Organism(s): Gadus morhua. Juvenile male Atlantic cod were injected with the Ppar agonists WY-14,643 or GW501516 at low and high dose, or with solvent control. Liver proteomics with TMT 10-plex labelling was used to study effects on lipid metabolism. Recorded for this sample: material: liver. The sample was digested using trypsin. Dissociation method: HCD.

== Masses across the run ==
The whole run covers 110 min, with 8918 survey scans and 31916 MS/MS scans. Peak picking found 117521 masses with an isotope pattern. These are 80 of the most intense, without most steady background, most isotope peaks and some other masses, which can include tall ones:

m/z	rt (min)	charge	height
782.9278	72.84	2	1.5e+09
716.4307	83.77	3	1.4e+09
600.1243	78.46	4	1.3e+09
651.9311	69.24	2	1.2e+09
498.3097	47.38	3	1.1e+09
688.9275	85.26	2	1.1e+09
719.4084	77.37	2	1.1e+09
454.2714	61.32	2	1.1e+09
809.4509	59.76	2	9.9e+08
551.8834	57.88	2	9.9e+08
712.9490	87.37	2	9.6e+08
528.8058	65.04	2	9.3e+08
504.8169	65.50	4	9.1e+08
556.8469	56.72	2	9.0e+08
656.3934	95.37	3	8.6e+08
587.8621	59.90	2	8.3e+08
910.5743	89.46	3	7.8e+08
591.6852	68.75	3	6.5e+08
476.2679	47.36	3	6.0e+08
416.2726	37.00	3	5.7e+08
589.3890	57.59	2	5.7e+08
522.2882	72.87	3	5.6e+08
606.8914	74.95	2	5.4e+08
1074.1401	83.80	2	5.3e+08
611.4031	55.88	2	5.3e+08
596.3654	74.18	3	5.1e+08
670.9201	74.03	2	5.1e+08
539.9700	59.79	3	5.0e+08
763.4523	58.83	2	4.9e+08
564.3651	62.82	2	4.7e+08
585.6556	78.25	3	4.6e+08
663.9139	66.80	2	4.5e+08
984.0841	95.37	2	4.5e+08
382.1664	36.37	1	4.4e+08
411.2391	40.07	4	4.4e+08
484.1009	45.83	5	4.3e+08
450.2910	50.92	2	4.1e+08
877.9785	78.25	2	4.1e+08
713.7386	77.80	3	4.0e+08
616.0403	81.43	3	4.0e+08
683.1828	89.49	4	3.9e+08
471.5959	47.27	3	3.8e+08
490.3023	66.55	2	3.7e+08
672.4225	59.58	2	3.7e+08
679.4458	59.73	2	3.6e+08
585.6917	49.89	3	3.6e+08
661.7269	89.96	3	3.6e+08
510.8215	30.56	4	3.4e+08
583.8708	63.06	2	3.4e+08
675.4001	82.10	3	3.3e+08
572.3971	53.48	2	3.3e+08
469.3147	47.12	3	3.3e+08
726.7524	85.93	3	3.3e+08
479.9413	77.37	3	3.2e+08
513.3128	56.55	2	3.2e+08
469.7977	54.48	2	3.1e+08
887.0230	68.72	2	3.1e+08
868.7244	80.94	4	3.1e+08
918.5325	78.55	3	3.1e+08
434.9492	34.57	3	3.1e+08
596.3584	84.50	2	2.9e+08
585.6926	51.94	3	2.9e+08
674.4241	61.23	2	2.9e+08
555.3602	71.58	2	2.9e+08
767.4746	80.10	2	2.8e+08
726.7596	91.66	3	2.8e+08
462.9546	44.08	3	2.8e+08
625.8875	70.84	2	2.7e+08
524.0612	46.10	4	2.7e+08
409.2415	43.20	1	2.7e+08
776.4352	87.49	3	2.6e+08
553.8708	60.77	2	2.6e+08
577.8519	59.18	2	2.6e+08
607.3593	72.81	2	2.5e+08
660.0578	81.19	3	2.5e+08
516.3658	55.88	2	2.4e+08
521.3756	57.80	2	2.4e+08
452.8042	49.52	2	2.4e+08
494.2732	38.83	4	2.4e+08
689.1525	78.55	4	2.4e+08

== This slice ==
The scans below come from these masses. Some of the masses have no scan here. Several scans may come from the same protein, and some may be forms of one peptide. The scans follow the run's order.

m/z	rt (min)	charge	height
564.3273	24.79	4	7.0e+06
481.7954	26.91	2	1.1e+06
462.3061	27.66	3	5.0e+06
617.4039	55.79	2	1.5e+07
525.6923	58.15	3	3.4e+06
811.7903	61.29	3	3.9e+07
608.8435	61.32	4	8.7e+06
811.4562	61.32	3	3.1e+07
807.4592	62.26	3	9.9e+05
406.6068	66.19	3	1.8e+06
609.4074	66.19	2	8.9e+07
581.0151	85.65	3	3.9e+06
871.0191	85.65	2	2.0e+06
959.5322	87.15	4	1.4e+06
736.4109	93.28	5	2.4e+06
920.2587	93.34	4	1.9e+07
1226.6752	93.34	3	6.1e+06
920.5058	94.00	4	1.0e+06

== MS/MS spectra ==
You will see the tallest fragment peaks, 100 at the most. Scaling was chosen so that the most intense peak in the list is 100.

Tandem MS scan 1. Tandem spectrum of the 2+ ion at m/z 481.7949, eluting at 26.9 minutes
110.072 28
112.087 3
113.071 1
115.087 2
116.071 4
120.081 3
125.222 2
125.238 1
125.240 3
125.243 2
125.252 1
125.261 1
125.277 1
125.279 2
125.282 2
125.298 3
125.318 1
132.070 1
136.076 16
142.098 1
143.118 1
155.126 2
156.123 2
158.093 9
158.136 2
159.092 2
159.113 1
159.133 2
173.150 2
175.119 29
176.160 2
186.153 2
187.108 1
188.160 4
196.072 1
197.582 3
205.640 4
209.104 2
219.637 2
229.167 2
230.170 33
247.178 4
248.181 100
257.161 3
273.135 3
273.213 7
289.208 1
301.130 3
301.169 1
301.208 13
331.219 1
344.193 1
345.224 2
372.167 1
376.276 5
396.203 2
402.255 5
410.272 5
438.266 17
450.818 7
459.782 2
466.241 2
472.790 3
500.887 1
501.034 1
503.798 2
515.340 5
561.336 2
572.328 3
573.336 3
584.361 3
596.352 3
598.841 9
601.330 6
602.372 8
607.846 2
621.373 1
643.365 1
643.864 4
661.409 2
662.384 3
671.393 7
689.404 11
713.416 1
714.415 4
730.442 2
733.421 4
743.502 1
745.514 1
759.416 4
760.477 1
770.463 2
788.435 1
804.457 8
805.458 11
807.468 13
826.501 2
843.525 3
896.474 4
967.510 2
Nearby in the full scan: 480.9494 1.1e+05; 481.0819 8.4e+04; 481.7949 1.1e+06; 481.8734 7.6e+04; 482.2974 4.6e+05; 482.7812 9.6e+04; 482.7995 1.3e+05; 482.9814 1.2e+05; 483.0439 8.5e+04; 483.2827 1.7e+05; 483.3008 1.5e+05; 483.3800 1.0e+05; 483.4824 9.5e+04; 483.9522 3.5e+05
Assignment: [TMT6plex]-ATLSSVR
Probability correct: 0.75
Close rivals: [TMT6plex]-ATISSVR [0.20]
The sequence fits with Ile and with Leu.
Assignments, assuming the first:
- imm(R-NH3), 112.087
- y1-NH3+, 158.093
- y1+, 175.119
- intact tag, 230.170
- y2-NH3+, 257.161
- a1+, 273.213
- b1+, 301.208
- y3-NH3+, 344.193
- b2+, 402.255
- parent-H2O++, 472.790
- b3+, 515.340
- y5+, 561.336
- b4-H2O+, 584.361
- b4+, 602.372
- a5+, 661.409
- y6+, 662.384
- b5-H2O+, 671.393
- b5+, 689.404
- b6-H2O+, 770.463

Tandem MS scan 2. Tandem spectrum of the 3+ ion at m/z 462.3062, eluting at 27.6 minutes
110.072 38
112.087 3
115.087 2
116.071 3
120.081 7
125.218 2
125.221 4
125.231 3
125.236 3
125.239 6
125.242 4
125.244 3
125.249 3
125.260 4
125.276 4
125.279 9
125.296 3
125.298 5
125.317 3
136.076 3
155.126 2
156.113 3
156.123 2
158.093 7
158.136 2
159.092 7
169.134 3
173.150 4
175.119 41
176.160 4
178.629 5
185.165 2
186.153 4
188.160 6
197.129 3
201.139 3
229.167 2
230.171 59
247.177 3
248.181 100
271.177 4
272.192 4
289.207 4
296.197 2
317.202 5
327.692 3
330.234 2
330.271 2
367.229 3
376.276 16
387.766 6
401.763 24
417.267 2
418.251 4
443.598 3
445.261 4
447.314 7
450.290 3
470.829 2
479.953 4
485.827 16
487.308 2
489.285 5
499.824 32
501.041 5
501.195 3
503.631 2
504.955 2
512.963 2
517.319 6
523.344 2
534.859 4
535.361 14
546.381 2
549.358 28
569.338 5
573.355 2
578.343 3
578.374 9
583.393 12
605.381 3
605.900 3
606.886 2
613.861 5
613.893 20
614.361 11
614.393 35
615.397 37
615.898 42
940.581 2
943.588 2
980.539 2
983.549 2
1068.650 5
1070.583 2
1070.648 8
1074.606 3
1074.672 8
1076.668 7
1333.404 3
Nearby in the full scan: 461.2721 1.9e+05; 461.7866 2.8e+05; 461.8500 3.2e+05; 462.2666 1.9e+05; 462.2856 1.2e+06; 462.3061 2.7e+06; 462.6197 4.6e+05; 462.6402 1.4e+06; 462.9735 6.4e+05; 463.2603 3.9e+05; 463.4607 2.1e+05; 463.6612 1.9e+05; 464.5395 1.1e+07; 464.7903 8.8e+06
Assignment: [TMT6plex]-SQK[TMT6plex]PVVIR
Probability correct: 0.99
Assignments:
- imm(R-NH3), 112.087
- y1-NH3+, 158.093
- y1+, 175.119
- intact tag, 230.171
- y2-NH3+, 271.177
- a1+, 289.207
- int(PVV), 296.197
- b1+, 317.202
- b3++, 401.763
- a2+, 417.267
- b2+, 445.261
- b4++, 450.290
- y6++, 470.829
- b5++, 499.824
- y7++, 534.859
- b6++, 549.358
- y5+, 583.393
- b7++, 605.900

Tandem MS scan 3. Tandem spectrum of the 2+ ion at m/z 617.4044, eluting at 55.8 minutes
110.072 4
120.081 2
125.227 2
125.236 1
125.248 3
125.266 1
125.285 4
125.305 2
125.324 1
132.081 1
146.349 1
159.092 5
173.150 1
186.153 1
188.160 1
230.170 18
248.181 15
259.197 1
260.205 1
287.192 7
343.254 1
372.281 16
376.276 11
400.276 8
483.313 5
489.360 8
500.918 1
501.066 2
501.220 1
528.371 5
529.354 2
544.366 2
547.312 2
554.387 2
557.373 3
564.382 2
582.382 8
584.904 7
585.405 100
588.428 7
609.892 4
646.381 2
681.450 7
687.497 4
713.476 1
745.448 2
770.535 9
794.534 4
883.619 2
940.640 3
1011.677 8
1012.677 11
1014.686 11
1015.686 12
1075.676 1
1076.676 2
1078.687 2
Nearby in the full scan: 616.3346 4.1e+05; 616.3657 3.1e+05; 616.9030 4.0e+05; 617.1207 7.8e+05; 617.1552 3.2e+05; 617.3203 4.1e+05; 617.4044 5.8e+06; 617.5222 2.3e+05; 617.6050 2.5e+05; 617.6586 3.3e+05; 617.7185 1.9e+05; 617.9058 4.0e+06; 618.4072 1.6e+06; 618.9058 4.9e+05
Assignment: [TMT6plex]-GIM[Oxidation]VVLK[TMT6plex]
Probability correct: 0.99
Assignments:
- intact tag, 230.170
- a1+, 259.197
- b1+, 287.192
- a2+, 372.281
- y1+, 376.276
- b2+, 400.276
- b3-CH4SO+, 483.313
- y2+, 489.360
- b3+, 547.312
- b4-CH4SO+, 582.382
- parent-CH4SO++, 585.405
- y3+, 588.428
- b4+, 646.381
- b5-CH4SO+, 681.450
- y4+, 687.497
- b5+, 745.448
- y5-CH4SO+, 770.535
- b6-CH4SO+, 794.534
- y6-CH4SO+, 883.619

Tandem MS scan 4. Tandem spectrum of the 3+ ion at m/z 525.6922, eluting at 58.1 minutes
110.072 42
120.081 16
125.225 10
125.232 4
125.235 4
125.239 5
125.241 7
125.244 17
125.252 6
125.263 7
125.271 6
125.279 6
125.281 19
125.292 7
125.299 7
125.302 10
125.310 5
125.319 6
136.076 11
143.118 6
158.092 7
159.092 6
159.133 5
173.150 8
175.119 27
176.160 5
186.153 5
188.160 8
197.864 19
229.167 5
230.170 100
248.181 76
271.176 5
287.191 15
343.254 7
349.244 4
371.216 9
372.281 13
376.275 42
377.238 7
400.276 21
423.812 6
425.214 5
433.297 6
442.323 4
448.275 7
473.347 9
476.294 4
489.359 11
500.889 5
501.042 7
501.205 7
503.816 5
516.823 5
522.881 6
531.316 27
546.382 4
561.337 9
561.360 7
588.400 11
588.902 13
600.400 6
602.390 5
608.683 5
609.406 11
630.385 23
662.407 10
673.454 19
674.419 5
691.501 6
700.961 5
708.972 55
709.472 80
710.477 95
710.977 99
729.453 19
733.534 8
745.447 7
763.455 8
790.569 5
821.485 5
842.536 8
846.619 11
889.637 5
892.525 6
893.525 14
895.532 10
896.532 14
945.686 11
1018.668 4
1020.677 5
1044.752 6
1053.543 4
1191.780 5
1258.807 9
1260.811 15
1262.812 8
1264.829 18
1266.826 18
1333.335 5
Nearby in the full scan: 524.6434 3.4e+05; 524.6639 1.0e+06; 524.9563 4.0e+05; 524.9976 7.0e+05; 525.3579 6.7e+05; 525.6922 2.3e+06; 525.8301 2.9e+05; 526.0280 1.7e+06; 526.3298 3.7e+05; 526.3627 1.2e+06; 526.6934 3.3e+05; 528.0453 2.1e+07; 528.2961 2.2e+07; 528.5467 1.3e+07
Against scan 3, the neutral mass is about 341.26 Da heavier. The peaks in common include scan 3's b1+, b2+ and y1+.
Assignment: [TMT6plex]-GIMVVLK[TMT6plex]K[TMT6plex]
Probability correct: 0.99
Assignments:
- intact tag, 230.170
- b1+, 287.191
- a2+, 372.281
- y1+, 376.275
- b2+, 400.276
- y3++, 423.812
- y4++, 473.347
- y5++, 522.881
- b3+, 531.316
- y6++, 588.400
- y6++ M+1, 588.902
- b7++, 600.400
- a4+, 602.390
- b4+, 630.385
- b5+, 729.453
- y2+, 733.534
- b6+, 842.536
- y3+, 846.619
- y4+, 945.686
- y5+, 1044.752

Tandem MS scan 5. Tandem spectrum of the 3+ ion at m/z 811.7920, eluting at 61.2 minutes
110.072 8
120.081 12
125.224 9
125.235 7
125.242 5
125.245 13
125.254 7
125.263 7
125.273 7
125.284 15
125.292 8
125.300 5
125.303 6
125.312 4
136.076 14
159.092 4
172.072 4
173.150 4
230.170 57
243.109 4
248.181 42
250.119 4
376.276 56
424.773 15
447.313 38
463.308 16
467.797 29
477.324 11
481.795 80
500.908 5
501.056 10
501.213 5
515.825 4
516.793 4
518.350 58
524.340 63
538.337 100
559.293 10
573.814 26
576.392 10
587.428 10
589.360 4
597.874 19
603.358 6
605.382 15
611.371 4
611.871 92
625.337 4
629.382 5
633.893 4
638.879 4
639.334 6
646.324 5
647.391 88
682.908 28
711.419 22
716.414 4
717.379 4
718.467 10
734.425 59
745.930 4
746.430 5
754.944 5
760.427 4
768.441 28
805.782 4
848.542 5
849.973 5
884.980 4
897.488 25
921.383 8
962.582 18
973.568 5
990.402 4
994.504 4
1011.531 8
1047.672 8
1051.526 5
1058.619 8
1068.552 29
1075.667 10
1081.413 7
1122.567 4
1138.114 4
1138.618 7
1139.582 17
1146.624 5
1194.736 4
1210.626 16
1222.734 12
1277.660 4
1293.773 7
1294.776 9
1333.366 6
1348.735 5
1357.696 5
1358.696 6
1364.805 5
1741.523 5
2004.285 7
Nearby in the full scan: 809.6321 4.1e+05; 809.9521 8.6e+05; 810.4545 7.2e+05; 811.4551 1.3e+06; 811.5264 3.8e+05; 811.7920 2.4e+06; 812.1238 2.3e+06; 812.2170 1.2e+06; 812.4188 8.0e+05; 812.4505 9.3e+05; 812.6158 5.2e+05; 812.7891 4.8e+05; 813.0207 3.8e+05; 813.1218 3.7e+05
Assignment: [TMT6plex]-K[TMT6plex]FNNLFAAGNYSEAAK[TMT6plex] selected as M+1
Probability correct: 0.99
Assignments:
- imm(F), 120.081
- imm(Y), 136.076
- int(GN), 172.072
- intact tag, 230.170
- int(AGN), 243.109
- y1+, 376.276
- b3++, 424.773
- y2+, 447.313
- b4++, 481.795
- y3+, 518.350
- b5++, 538.337
- b1+, 587.428
- b6-NH3++, 603.358
- b6++, 611.871
- y4-H2O+, 629.382
- b7-NH3++, 638.879
- y4+, 647.391
- b8++, 682.908
- b9++, 711.419
- y5-H2O+, 716.414
- y5+, 734.425
- b10++, 768.441
- parent-NH3+++, 805.782
- b3+, 848.542
- b11++, 849.973
- b12-NH3++, 884.980
- y6+, 897.488
- b4+, 962.582
- y7-NH3+, 994.504
- y7+, 1011.531
- a5+, 1047.672
- y8-NH3+, 1051.526
- y8+, 1068.552
- b5+, 1075.667
- y9-NH3+, 1122.567
- y9+, 1139.582
- a6+, 1194.736
- y10+, 1210.626
- b6+, 1222.734
- b7+, 1293.773
- b7+ M+1, 1294.776
- y11+, 1357.696
- y11+ M+1, 1358.696
- b8+, 1364.805

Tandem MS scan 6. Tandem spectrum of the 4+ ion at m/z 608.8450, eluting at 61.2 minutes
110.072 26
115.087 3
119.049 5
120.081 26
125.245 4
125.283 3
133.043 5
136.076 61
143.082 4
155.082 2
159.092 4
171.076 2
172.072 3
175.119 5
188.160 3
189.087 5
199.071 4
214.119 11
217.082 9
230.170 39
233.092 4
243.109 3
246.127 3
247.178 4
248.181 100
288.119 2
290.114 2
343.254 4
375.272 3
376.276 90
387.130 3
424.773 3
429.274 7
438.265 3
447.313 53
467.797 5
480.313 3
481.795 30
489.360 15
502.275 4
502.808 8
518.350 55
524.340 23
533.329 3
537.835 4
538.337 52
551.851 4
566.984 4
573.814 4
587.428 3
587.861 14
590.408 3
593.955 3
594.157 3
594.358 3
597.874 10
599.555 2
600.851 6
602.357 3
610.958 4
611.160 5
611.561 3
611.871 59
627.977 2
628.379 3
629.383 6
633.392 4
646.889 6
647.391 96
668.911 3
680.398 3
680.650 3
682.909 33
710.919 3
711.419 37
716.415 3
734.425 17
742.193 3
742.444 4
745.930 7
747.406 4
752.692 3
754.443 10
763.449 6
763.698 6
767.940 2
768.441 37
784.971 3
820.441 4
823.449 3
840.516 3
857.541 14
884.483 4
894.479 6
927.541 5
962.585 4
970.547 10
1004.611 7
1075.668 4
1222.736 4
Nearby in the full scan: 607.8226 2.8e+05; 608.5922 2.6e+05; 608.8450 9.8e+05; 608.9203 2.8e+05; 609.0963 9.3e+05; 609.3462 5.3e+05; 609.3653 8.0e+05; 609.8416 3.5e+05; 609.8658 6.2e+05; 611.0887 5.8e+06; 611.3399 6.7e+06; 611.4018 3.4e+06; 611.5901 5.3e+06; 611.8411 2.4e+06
Assignment: [TMT6plex]-K[TMT6plex]FNNLFAAGNYSEAAK[TMT6plex]
Probability correct: 0.99
Assignments:
- int(AA-CO), 115.087
- imm(F), 120.081
- imm(Y), 136.076
- int(AA), 143.082
- int(GN), 172.072
- int(SE-CO), 189.087
- int(SE-H2O), 199.071
- int(SE), 217.082
- intact tag, 230.170
- int(AGN), 243.109
- int(SEA), 288.119
- y1+, 376.276
- b3++, 424.773
- y2+, 447.313
- b4++, 481.795
- y3+, 518.350
- b5++, 538.337
- b1+, 587.428
- b6++, 611.871
- y4-H2O+, 629.383
- y4+, 647.391
- b8++, 682.909
- b9++, 711.419
- y5-H2O+, 716.415
- y5+, 734.425
- b10++, 768.441
- b12-H2O++, 884.483
- b4+, 962.585
- b5+, 1075.668
- b6+, 1222.736

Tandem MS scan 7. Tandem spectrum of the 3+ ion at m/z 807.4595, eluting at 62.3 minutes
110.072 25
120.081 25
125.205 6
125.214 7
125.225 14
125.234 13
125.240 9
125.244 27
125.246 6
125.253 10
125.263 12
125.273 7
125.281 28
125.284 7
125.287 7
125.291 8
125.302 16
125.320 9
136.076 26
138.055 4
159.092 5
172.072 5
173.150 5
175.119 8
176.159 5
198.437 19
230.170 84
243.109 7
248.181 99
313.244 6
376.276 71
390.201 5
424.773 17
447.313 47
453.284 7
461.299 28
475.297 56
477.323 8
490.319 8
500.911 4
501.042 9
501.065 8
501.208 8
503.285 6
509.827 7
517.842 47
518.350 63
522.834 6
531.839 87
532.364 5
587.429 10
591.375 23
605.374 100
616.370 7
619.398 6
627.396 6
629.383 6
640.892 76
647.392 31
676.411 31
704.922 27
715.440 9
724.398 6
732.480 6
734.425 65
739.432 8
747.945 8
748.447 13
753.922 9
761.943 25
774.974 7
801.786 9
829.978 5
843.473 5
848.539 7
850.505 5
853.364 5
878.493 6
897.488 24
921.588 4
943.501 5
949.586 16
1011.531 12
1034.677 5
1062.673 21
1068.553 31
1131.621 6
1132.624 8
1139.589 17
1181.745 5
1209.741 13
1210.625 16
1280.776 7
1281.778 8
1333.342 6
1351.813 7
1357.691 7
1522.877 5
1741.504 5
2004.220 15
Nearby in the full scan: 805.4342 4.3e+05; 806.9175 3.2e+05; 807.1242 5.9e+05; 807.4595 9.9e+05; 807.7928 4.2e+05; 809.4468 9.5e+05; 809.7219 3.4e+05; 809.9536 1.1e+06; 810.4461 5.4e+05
Assignment: [TMT6plex]-K[TMT6plex]FNTLFAAGNYSEAAK[TMT6plex] selected as M+1
Probability correct: 0.99
Assignments:
- imm(F), 120.081
- imm(Y), 136.076
- int(GN), 172.072
- intact tag, 230.170
- int(AGN), 243.109
- y1+, 376.276
- b3++, 424.773
- y2+, 447.313
- b4++, 475.297
- y3+, 518.350
- b5-H2O++, 522.834
- b5++, 531.839
- b1+, 587.429
- b6++, 605.374
- y4-H2O+, 629.383
- b7++, 640.892
- y4+, 647.392
- b8++, 676.411
- b9++, 704.922
- y5+, 734.425
- b10++, 761.943
- b11++, 843.473
- b3+, 848.539
- y6+, 897.488
- a4+, 921.588
- b4+, 949.586
- y7+, 1011.531
- a5+, 1034.677
- b5+, 1062.673
- y8+, 1068.553
- y9+, 1139.589
- a6+, 1181.745
- b6+, 1209.741
- y10+, 1210.625
- b7+, 1280.776
- b7+ M+1, 1281.778
- b8+, 1351.813
- y11+, 1357.691
- b10+, 1522.877

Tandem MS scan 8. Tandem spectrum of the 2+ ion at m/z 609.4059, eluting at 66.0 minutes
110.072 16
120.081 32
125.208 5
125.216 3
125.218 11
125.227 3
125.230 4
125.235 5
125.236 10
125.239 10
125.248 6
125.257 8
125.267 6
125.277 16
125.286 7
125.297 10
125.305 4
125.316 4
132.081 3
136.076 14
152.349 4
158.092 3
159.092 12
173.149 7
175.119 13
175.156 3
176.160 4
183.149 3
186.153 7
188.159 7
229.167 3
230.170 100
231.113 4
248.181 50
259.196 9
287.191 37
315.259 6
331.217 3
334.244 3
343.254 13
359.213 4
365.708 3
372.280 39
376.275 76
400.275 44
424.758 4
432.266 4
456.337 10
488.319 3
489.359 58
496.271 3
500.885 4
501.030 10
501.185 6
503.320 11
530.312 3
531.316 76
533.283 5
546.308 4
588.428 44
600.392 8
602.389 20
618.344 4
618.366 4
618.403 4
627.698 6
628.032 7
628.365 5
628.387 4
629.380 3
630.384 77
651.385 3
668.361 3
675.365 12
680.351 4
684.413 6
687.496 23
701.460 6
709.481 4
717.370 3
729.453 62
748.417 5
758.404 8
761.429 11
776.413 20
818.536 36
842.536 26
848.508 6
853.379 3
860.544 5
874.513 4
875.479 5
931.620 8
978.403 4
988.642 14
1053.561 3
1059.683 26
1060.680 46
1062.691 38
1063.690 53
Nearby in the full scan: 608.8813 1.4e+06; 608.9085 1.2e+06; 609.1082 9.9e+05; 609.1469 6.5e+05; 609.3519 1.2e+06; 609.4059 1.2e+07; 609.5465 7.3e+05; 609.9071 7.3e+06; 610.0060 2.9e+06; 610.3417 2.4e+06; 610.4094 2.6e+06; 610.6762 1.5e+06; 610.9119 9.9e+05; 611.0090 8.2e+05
Relative to scan 3, this peptide measures about 16.00 Da lighter. Shared peaks include that scan's b1+, b2+, y1+, y2+, y3+ and y4+. Shifted by that mass: scan 3's b3+ to 531.316, b4+ to 630.384, b5+ to 729.453.
Assignment: [TMT6plex]-GIMVVLK[TMT6plex]
Probability correct: 0.99
Assignments:
- intact tag, 230.170
- a1+, 259.196
- b1+, 287.191
- a2+, 372.280
- y1+, 376.275
- b2+, 400.275
- y2+, 489.359
- a3+, 503.320
- b3+, 531.316
- y3+, 588.428
- a4+, 602.389
- b4+, 630.384
- y4+, 687.496
- a5+, 701.460
- b5+, 729.453
- y5+, 818.536
- b6+, 842.536
- y6+, 931.620

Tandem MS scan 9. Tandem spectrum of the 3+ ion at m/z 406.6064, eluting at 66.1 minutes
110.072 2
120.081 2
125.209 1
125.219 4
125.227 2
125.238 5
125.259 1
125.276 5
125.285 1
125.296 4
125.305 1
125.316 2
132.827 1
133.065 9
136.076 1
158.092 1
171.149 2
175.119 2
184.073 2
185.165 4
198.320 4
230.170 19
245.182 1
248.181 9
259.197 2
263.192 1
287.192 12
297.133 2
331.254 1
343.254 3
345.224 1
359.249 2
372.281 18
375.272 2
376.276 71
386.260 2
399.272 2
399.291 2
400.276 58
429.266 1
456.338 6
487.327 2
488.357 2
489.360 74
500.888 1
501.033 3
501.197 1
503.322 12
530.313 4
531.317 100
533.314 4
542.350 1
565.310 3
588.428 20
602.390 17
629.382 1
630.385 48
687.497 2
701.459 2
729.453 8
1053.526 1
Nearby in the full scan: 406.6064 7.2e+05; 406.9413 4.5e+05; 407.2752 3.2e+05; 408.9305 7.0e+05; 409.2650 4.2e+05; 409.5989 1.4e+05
Same neutral mass as scan 8, at another charge and at about the same time. The peaks in common include scan 8's b2+, b3+, b4+, b5+, y1+, y2+, y3+ and y4+.
Assignment: [TMT6plex]-GIMVVLK[TMT6plex]
Probability correct: 0.99
Assignments:
- intact tag, 230.170
- y2++, 245.182
- a1+, 259.197
- b1+, 287.192
- y1-NH3+, 359.249
- a2+, 372.281
- y1+, 376.276
- b2+, 400.276
- y2+, 489.360
- a3+, 503.322
- b3+, 531.317
- y3+, 588.428
- a4+, 602.390
- b4+, 630.385
- y4+, 687.497
- a5+, 701.459
- b5+, 729.453

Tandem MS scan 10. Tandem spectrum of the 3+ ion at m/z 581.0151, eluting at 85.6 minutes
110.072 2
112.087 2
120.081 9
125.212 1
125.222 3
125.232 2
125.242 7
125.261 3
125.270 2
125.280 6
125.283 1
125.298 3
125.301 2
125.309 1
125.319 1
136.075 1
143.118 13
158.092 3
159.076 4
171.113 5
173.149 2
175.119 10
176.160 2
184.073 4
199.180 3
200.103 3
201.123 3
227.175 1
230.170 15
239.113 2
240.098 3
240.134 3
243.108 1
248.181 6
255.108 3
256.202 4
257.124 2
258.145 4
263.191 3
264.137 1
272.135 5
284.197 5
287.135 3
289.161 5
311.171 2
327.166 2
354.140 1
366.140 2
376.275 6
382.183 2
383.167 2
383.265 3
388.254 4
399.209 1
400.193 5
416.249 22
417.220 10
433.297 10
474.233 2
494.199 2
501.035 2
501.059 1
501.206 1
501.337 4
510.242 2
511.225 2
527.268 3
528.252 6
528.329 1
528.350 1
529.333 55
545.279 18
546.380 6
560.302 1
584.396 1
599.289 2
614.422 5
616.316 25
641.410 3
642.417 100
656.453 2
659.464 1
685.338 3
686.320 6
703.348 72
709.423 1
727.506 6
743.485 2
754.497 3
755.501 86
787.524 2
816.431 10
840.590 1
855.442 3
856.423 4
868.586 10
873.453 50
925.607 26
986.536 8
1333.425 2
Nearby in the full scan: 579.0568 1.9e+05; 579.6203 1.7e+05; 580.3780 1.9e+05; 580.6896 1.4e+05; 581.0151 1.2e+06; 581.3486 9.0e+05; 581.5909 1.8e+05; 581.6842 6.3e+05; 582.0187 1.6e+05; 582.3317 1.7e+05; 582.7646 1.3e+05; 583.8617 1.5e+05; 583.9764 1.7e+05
Assignment: [TMT6plex]-WLLLIGISAQQNR
Probability correct: 0.99
Assignments:
- imm(R-NH3), 112.087
- int(IG-CO), 143.118
- y1-NH3+, 158.092
- int(SA), 159.076
- int(IG), 171.113
- y1+, 175.119
- int(LL-CO), 199.180
- int(AQ), 200.103
- int(IS), 201.123
- int(LL), 227.175
- intact tag, 230.170
- int(GIS-H2O), 240.134
- int(QN), 243.108
- int(QQ), 257.124
- int(GIS), 258.145
- y2-NH3+, 272.135
- int(LIG), 284.197
- int(SAQ), 287.135
- y2+, 289.161
- a1+, 388.254
- y3-H2O+, 399.209
- y3-NH3+, 400.193
- b1+, 416.249
- y3+, 417.220
- a2+, 501.337
- y4-H2O+, 527.268
- y4-NH3+, 528.252
- b2+, 529.333
- y4+, 545.279
- y5-NH3+, 599.289
- a3+, 614.422
- y5+, 616.316
- b3+, 642.417
- y6-H2O+, 685.338
- y6-NH3+, 686.320
- y6+, 703.348
- a4+, 727.506
- b4+, 755.501
- y7+, 816.431
- a5+, 840.590
- y8-H2O+, 855.442
- y8-NH3+, 856.423
- b5+, 868.586
- y8+, 873.453
- b6+, 925.607
- y9+, 986.536

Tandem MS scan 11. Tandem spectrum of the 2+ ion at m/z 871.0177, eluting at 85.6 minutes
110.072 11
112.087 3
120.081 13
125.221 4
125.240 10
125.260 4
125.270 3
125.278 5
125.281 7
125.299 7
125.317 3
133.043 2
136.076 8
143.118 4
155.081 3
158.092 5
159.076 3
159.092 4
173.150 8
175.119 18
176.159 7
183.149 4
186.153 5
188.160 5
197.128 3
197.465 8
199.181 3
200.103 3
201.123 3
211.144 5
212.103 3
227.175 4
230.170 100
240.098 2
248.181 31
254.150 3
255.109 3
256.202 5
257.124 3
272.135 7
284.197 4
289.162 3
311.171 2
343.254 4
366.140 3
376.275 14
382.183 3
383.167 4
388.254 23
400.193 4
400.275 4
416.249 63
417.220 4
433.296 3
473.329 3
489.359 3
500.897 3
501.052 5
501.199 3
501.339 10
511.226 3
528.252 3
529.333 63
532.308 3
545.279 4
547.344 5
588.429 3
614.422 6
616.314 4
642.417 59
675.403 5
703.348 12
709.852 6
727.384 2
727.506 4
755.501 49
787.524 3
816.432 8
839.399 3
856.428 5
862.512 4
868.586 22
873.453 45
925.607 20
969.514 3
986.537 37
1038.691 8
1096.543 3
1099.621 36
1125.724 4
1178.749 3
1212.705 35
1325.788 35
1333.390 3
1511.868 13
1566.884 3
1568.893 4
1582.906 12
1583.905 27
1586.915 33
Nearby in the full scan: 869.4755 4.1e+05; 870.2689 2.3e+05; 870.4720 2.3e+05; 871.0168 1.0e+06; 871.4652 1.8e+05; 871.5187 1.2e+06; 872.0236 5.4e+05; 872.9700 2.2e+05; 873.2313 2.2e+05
The same neutral mass as scan 10, in a different charge state and at about the same time. Shared peaks include that scan's y2+, y3+, y4+, y5+, y6+, y7+, y8+ and y9+.
Assignment: [TMT6plex]-WLLLIGISAQQNR
Probability correct: 0.99
Assignments:
- imm(R-NH3), 112.087
- y1-NH3+, 158.092
- int(SA), 159.076
- imm(W), 159.092
- y1+, 175.119
- int(LL-CO), 199.181
- int(AQ), 200.103
- int(IS), 201.123
- int(LL), 227.175
- intact tag, 230.170
- int(QQ), 257.124
- y2-NH3+, 272.135
- int(LIG), 284.197
- y2+, 289.162
- a1+, 388.254
- y3-NH3+, 400.193
- b1+, 416.249
- y3+, 417.220
- a2+, 501.339
- y4-NH3+, 528.252
- b2+, 529.333
- y4+, 545.279
- a3+, 614.422
- y5+, 616.314
- b3+, 642.417
- y6+, 703.348
- a4+, 727.506
- b4+, 755.501
- y7+, 816.432
- y8-NH3+, 856.428
- parent-NH3++, 862.512
- b5+, 868.586
- y8+, 873.453
- b6+, 925.607
- y9-NH3+, 969.514
- y9+, 986.537
- b7+, 1038.691
- y10+, 1099.621
- b8+, 1125.724
- b9-H2O+, 1178.749
- y11+, 1212.705
- y12+, 1325.788

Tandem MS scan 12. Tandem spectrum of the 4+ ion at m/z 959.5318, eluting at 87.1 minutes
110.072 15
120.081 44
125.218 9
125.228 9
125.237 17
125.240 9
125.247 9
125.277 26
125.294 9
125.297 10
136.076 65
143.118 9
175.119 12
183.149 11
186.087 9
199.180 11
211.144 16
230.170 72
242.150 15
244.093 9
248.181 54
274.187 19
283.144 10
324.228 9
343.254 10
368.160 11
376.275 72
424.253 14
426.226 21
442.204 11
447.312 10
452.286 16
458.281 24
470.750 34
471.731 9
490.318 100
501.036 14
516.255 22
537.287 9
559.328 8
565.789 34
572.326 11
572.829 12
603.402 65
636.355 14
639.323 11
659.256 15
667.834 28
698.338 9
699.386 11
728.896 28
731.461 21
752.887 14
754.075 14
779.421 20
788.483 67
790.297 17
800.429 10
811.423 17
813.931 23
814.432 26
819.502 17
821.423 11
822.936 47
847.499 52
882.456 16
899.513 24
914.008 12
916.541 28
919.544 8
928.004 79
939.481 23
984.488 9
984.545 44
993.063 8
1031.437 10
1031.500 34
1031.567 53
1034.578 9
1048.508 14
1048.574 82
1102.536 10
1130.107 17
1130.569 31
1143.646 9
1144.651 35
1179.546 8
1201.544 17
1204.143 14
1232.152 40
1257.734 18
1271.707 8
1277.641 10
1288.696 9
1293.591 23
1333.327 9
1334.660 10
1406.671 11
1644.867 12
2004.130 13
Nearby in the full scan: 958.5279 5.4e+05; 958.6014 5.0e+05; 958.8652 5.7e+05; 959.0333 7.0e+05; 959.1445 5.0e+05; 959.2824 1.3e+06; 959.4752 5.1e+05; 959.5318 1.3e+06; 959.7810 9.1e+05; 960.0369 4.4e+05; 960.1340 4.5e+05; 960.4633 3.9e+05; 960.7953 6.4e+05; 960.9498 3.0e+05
Assignment: [TMT6plex]-RFQSVPAQQGQTSPLLQYFGILLDQGQLNK[TMT6plex] selected as M+2
Probability correct: 0.99
Assignments:
- imm(F), 120.081
- imm(Y), 136.076
- int(PL-CO), 183.149
- int(QG), 186.087
- int(PL), 211.144
- intact tag, 230.170
- int(LQ), 242.150
- int(DQ), 244.093
- int(PLL), 324.228
- int(YFG), 368.160
- y1+, 376.275
- b5++, 424.253
- int(QQGQ), 442.204
- int(PLLQ), 452.286
- y2+, 490.318
- b8++, 572.326
- y8++, 572.829
- y3+, 603.402
- b9++, 636.355
- b11++, 728.896
- y4+, 731.461
- b12++, 779.421
- y5+, 788.483
- b13-H2O++, 813.931
- b13-H2O++ M+1, 814.432
- a5+, 819.502
- b13++, 822.936
- b5+, 847.499
- y6-NH3+, 899.513
- y6+, 916.541
- b15++, 928.004
- b16++, 984.545
- y7+, 1031.567
- b17++, 1048.574
- b18++, 1130.107
- b8+, 1143.646
- y8+, 1144.651
- b20++, 1232.152
- y9+, 1257.734
- b9+, 1271.707
- b21++, 1288.696
- b13+, 1644.867

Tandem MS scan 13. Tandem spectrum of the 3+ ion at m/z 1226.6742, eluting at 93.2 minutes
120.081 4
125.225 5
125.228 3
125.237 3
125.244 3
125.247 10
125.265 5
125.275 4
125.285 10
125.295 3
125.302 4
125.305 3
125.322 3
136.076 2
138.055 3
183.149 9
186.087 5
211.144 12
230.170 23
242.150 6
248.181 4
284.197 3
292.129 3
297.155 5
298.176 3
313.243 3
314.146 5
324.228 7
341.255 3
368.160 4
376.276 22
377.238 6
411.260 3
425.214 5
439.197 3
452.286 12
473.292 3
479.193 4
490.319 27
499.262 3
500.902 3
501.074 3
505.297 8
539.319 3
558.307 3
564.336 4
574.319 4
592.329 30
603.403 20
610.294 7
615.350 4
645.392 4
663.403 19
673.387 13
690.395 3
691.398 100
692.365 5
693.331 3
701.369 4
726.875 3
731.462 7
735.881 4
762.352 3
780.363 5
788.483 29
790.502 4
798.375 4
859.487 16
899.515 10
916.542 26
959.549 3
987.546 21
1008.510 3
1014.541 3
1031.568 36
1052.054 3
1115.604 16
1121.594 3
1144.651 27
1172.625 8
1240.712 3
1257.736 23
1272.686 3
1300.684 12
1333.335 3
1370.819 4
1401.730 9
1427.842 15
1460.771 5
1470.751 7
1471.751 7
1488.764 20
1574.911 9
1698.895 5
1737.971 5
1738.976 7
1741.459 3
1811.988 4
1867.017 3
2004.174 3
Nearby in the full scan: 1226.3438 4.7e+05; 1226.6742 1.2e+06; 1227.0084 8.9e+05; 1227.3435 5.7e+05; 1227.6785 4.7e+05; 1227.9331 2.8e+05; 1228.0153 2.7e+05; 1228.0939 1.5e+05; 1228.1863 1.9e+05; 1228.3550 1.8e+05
Assignment: [TMT6plex]-FQSVPAQQGQTSPLLQYFGILLDQGQLNK[TMT6plex] selected as M+1
Probability correct: 0.95
Assignments:
- imm(F), 120.081
- imm(Y), 136.076
- int(PL-CO), 183.149
- int(QG), 186.087
- int(PL), 211.144
- intact tag, 230.170
- int(LQ), 242.150
- int(GIL), 284.197
- int(QY), 292.129
- int(PAQ), 297.155
- int(SPL), 298.176
- int(QQG), 314.146
- int(PLL), 324.228
- int(YFG), 368.160
- y1+, 376.276
- b1+, 377.238
- int(SPLL), 411.260
- int(PAQQ), 425.214
- int(QYF), 439.197
- int(PLLQ), 452.286
- y2-NH3+, 473.292
- y2+, 490.319
- b2+, 505.297
- a3+, 564.336
- b3-H2O+, 574.319
- b3+, 592.329
- y3+, 603.403
- int(PAQQGQ), 610.294
- int(PLLQY), 615.350
- a4+, 663.403
- b4-H2O+, 673.387
- b4+, 691.398
- y4+, 731.462
- y5+, 788.483
- b6+, 859.487
- y6-NH3+, 899.515
- y6+, 916.542
- a7+, 959.549
- b7+, 987.546
- y7-NH3+, 1014.541
- y7+, 1031.568
- b8+, 1115.604
- y8+, 1144.651
- b9+, 1172.625
- y9-NH3+, 1240.712
- y9+, 1257.736
- a10+, 1272.686
- b10+, 1300.684
- y10+, 1370.819
- b11+, 1401.730
- y11+, 1427.842
- a12+, 1460.771
- b12-H2O+, 1470.751
- b12-H2O+ M+1, 1471.751
- b12+, 1488.764
- y12+, 1574.911
- b14+, 1698.895
- y13+, 1737.971
- y13+ M+1, 1738.976
- b15+, 1811.988

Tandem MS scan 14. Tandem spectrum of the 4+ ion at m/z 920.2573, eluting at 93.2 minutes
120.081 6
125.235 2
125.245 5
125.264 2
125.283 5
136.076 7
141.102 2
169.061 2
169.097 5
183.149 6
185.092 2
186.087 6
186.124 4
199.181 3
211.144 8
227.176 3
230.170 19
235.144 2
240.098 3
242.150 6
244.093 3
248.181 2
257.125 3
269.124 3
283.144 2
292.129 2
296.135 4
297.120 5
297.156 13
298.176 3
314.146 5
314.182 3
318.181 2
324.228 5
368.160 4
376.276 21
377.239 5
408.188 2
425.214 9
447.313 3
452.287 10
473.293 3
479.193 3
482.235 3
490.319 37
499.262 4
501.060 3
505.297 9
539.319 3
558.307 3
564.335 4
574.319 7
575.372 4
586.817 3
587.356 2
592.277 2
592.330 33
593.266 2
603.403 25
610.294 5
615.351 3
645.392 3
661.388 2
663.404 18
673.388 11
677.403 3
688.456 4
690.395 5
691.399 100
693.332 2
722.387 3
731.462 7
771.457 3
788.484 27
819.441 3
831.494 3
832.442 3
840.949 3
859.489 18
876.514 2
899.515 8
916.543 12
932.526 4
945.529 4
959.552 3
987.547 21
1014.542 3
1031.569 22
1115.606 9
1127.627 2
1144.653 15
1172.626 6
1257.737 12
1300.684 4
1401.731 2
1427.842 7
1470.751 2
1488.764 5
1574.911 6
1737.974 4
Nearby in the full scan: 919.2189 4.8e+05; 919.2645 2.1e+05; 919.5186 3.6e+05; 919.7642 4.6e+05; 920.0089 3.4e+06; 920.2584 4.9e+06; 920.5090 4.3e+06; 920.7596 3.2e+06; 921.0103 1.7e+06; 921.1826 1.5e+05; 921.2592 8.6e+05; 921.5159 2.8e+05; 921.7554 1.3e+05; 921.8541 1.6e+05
Assignment: [TMT6plex]-FQSVPAQQGQTSPLLQYFGILLDQGQLNK[TMT6plex] selected as M+1
Probability correct: 0.95
Assignments:
- imm(F), 120.081
- imm(Y), 136.076
- int(PA-CO), 141.102
- int(PA), 169.097
- int(PL-CO), 183.149
- int(SP), 185.092
- int(QG), 186.087
- int(LL-CO), 199.181
- int(PL), 211.144
- int(LL), 227.176
- intact tag, 230.170
- int(LQ), 242.150
- int(DQ), 244.093
- int(QQ), 257.125
- int(QY), 292.129
- int(PAQ), 297.156
- int(SPL), 298.176
- int(QQG), 314.146
- int(FGI), 318.181
- int(PLL), 324.228
- int(YFG), 368.160
- y1+, 376.276
- b1+, 377.239
- int(PAQQ), 425.214
- int(PLLQ), 452.287
- y2-NH3+, 473.293
- int(PAQQG), 482.235
- y2+, 490.319
- b2+, 505.297
- a3+, 564.335
- b3-H2O+, 574.319
- b3+, 592.330
- y3+, 603.403
- int(PAQQGQ), 610.294
- int(PLLQY), 615.351
- a4+, 663.404
- b4-H2O+, 673.388
- y10-NH3++, 677.403
- b4+, 691.399
- y4+, 731.462
- y5-NH3+, 771.457
- y5+, 788.484
- a6+, 831.494
- b6+, 859.489
- y6-NH3+, 899.515
- y6+, 916.543
- a7+, 959.552
- b7+, 987.547
- y7-NH3+, 1014.542
- y7+, 1031.569
- b8+, 1115.606
- y8-NH3+, 1127.627
- y8+, 1144.653
- b9+, 1172.626
- y9+, 1257.737
- b10+, 1300.684
- b11+, 1401.731
- y11+, 1427.842
- b12-H2O+, 1470.751
- b12+, 1488.764
- y12+, 1574.911
- y13+, 1737.974

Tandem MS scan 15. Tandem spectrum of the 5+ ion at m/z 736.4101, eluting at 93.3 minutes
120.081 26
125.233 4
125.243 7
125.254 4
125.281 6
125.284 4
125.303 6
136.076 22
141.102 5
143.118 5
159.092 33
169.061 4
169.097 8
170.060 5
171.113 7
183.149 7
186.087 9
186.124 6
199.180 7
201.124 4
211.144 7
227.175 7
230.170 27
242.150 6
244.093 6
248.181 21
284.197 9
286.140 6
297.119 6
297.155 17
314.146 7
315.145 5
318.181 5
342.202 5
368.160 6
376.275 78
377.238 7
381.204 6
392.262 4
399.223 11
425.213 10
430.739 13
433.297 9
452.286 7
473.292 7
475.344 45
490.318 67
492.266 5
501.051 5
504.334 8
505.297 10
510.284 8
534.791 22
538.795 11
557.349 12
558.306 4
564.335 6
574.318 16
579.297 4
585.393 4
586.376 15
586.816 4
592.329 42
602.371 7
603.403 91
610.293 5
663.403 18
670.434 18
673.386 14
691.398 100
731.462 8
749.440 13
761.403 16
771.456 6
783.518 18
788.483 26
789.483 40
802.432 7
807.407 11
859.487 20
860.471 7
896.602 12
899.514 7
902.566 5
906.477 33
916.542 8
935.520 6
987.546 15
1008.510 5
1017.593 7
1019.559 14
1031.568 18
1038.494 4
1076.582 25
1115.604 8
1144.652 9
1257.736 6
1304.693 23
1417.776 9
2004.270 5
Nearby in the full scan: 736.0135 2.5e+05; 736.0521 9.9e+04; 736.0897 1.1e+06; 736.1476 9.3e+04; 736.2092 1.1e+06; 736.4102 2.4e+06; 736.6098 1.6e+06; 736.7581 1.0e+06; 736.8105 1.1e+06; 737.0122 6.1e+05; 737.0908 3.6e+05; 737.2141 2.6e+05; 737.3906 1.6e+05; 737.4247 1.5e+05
Assignment: [TMT6plex]-FQSVPAQQGQTSPLLQYFGILLDQGQLNK[TMT6plex] selected as M+1
Probability correct: 0.98
Assignments:
- imm(F), 120.081
- imm(Y), 136.076
- int(PA-CO), 141.102
- int(GI-CO), 143.118
- int(PA), 169.097
- int(GI), 171.113
- int(PL-CO), 183.149
- int(QG), 186.087
- int(LL-CO), 199.180
- int(PL), 211.144
- int(LL), 227.175
- intact tag, 230.170
- int(LQ), 242.150
- int(DQ), 244.093
- int(GIL), 284.197
- int(TSP), 286.140
- int(PAQ), 297.155
- int(QQG), 314.146
- int(FGI), 318.181
- int(LLD), 342.202
- int(YFG), 368.160
- y1+, 376.275
- b1+, 377.238
- int(TSPL), 399.223
- int(PAQQ), 425.213
- int(PLLQ), 452.286
- y2-NH3+, 473.292
- y2+, 490.318
- b2+, 505.297
- a3+, 564.335
- b3-H2O+, 574.318
- y3-H2O+, 585.393
- y3-NH3+, 586.376
- b3+, 592.329
- y3+, 603.403
- int(PAQQGQ), 610.293
- a4+, 663.403
- b4-H2O+, 673.386
- b4+, 691.398
- y4+, 731.462
- y5-NH3+, 771.456
- y5+, 788.483
- y5+ M+1, 789.483
- b6+, 859.487
- y6-NH3+, 899.514
- y6+, 916.542
- b7+, 987.546
- y7+, 1031.568
- b8+, 1115.604
- y8+, 1144.652
- y9+, 1257.736

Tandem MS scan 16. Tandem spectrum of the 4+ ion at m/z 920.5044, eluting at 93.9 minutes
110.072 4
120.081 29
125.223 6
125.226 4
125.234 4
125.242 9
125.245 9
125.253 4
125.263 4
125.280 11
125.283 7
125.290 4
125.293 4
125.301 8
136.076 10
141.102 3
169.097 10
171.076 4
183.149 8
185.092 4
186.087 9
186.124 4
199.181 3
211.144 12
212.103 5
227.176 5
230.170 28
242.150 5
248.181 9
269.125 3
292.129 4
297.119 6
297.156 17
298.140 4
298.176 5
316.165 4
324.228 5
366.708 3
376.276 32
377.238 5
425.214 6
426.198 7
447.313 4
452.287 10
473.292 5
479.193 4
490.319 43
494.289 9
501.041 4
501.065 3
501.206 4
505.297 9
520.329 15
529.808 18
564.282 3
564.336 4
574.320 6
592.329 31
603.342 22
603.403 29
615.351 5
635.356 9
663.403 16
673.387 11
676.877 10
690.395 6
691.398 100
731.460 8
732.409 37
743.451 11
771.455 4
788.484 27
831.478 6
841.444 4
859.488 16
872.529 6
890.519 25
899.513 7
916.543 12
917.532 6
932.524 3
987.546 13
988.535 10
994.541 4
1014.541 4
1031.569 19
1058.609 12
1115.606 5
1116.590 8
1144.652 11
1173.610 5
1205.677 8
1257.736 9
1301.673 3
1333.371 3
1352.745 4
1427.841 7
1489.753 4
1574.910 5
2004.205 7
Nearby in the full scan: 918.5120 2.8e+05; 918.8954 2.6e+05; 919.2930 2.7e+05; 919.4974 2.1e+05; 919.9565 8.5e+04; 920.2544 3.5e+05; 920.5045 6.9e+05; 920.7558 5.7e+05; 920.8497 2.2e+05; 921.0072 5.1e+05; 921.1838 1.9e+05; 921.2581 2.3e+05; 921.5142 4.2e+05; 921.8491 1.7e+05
Assignment: [TMT6plex]-FQSVPAQQ[Deamidated]GQTSPLLQYFGILLDQGQLNK[TMT6plex] selected as M+1
Probability correct: 0.65
Close rivals: [TMT6plex]-FQSVPAQ[Deamidated]QGQTSPLLQYFGILLDQGQLNK[TMT6plex] selected as M+1 [0.20]; something else [0.15]
Assignments, assuming the first:
- imm(F), 120.081
- imm(Y), 136.076
- int(PA-CO), 141.102
- int(PA), 169.097
- int(PL-CO), 183.149
- int(SP), 185.092
- int(GQ), 186.087
- int(LL-CO), 199.181
- int(PL), 211.144
- int(LL), 227.176
- intact tag, 230.170
- int(LQ), 242.150
- int(QY), 292.129
- int(PAQ), 297.156
- int(SPL), 298.176
- int(PLL), 324.228
- y1+, 376.276
- b1+, 377.238
- int(PAQQ[Deamidated]), 426.198
- int(PLLQ), 452.287
- y2-NH3+, 473.292
- y2+, 490.319
- b2+, 505.297
- a3+, 564.336
- b3-H2O+, 574.320
- b3+, 592.329
- y3+, 603.403
- int(PLLQY), 615.351
- a4+, 663.403
- b4-H2O+, 673.387
- b4+, 691.398
- y4+, 731.460
- y5-NH3+, 771.455
- y5+, 788.484
- b6+, 859.488
- y6-NH3+, 899.513
- y6+, 916.543
- b7+, 987.546
- y7-NH3+, 1014.541
- y7+, 1031.569
- b8+, 1116.590
- y8+, 1144.652
- b9+, 1173.610
- y9+, 1257.736
- b10+, 1301.673
- y11+, 1427.841
- b12+, 1489.753
- y12+, 1574.910

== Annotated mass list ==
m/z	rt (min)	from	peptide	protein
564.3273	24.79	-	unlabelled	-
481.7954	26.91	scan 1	[TMT6plex]-ATLSSVR (I or L uncertain)	rpl28
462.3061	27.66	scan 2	[TMT6plex]-SQK[TMT6plex]PVVIR	rpl28
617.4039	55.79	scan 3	[TMT6plex]-GIM[Oxidation]VVLK[TMT6plex]	rpl28
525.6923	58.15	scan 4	[TMT6plex]-GIMVVLK[TMT6plex]K[TMT6plex]	rpl28
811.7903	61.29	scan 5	[TMT6plex]-K[TMT6plex]FNNLFAAGNYSEAAK[TMT6plex] selected as M+1	Clathrin heavy chain (A0A8C5FF90)
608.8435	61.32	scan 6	[TMT6plex]-K[TMT6plex]FNNLFAAGNYSEAAK[TMT6plex]	Clathrin heavy chain (A0A8C5FF90)
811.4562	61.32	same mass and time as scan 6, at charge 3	[TMT6plex]-K[TMT6plex]FNNLFAAGNYSEAAK[TMT6plex]	Clathrin heavy chain (A0A8C5FF90)
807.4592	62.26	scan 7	[TMT6plex]-K[TMT6plex]FNTLFAAGNYSEAAK[TMT6plex] selected as M+1	a variant or close relative of Clathrin heavy chain (A0A8C5FF90)
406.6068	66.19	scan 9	[TMT6plex]-GIMVVLK[TMT6plex]	rpl28
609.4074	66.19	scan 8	[TMT6plex]-GIMVVLK[TMT6plex]	rpl28
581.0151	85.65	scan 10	[TMT6plex]-WLLLIGISAQQNR	Clathrin heavy chain (A0A8C5FF90)
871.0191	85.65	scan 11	[TMT6plex]-WLLLIGISAQQNR	Clathrin heavy chain (A0A8C5FF90)
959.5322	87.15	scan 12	[TMT6plex]-RFQSVPAQQGQTSPLLQYFGILLDQGQLNK[TMT6plex] selected as M+2	Clathrin heavy chain (A0A8C5FF90)
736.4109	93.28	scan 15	[TMT6plex]-FQSVPAQQGQTSPLLQYFGILLDQGQLNK[TMT6plex] selected as M+1	Clathrin heavy chain (A0A8C5FF90)
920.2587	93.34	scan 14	[TMT6plex]-FQSVPAQQGQTSPLLQYFGILLDQGQLNK[TMT6plex] selected as M+1	Clathrin heavy chain (A0A8C5FF90)
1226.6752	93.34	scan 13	[TMT6plex]-FQSVPAQQGQTSPLLQYFGILLDQGQLNK[TMT6plex] selected as M+1	Clathrin heavy chain (A0A8C5FF90)
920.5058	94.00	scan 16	[TMT6plex]-FQSVPAQQ[Deamidated]GQTSPLLQYFGILLDQGQLNK[TMT6plex] selected as M+1 (uncertain)	Clathrin heavy chain (A0A8C5FF90)

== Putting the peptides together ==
- Scans 1, 2, 3, 4, 8 and 9: 4 peptides of Large ribosomal subunit protein eL28 (rpl28, A0A8C5F8L1). These scans cover residues 59-66, 88-94 and 120-127 of its 137 residues.
- Scans 5, 6, 7, 10, 11, 12, 13, 14, 15 and 16: 5 peptides of Clathrin heavy chain (A0A8C5FF90) or of its close relatives.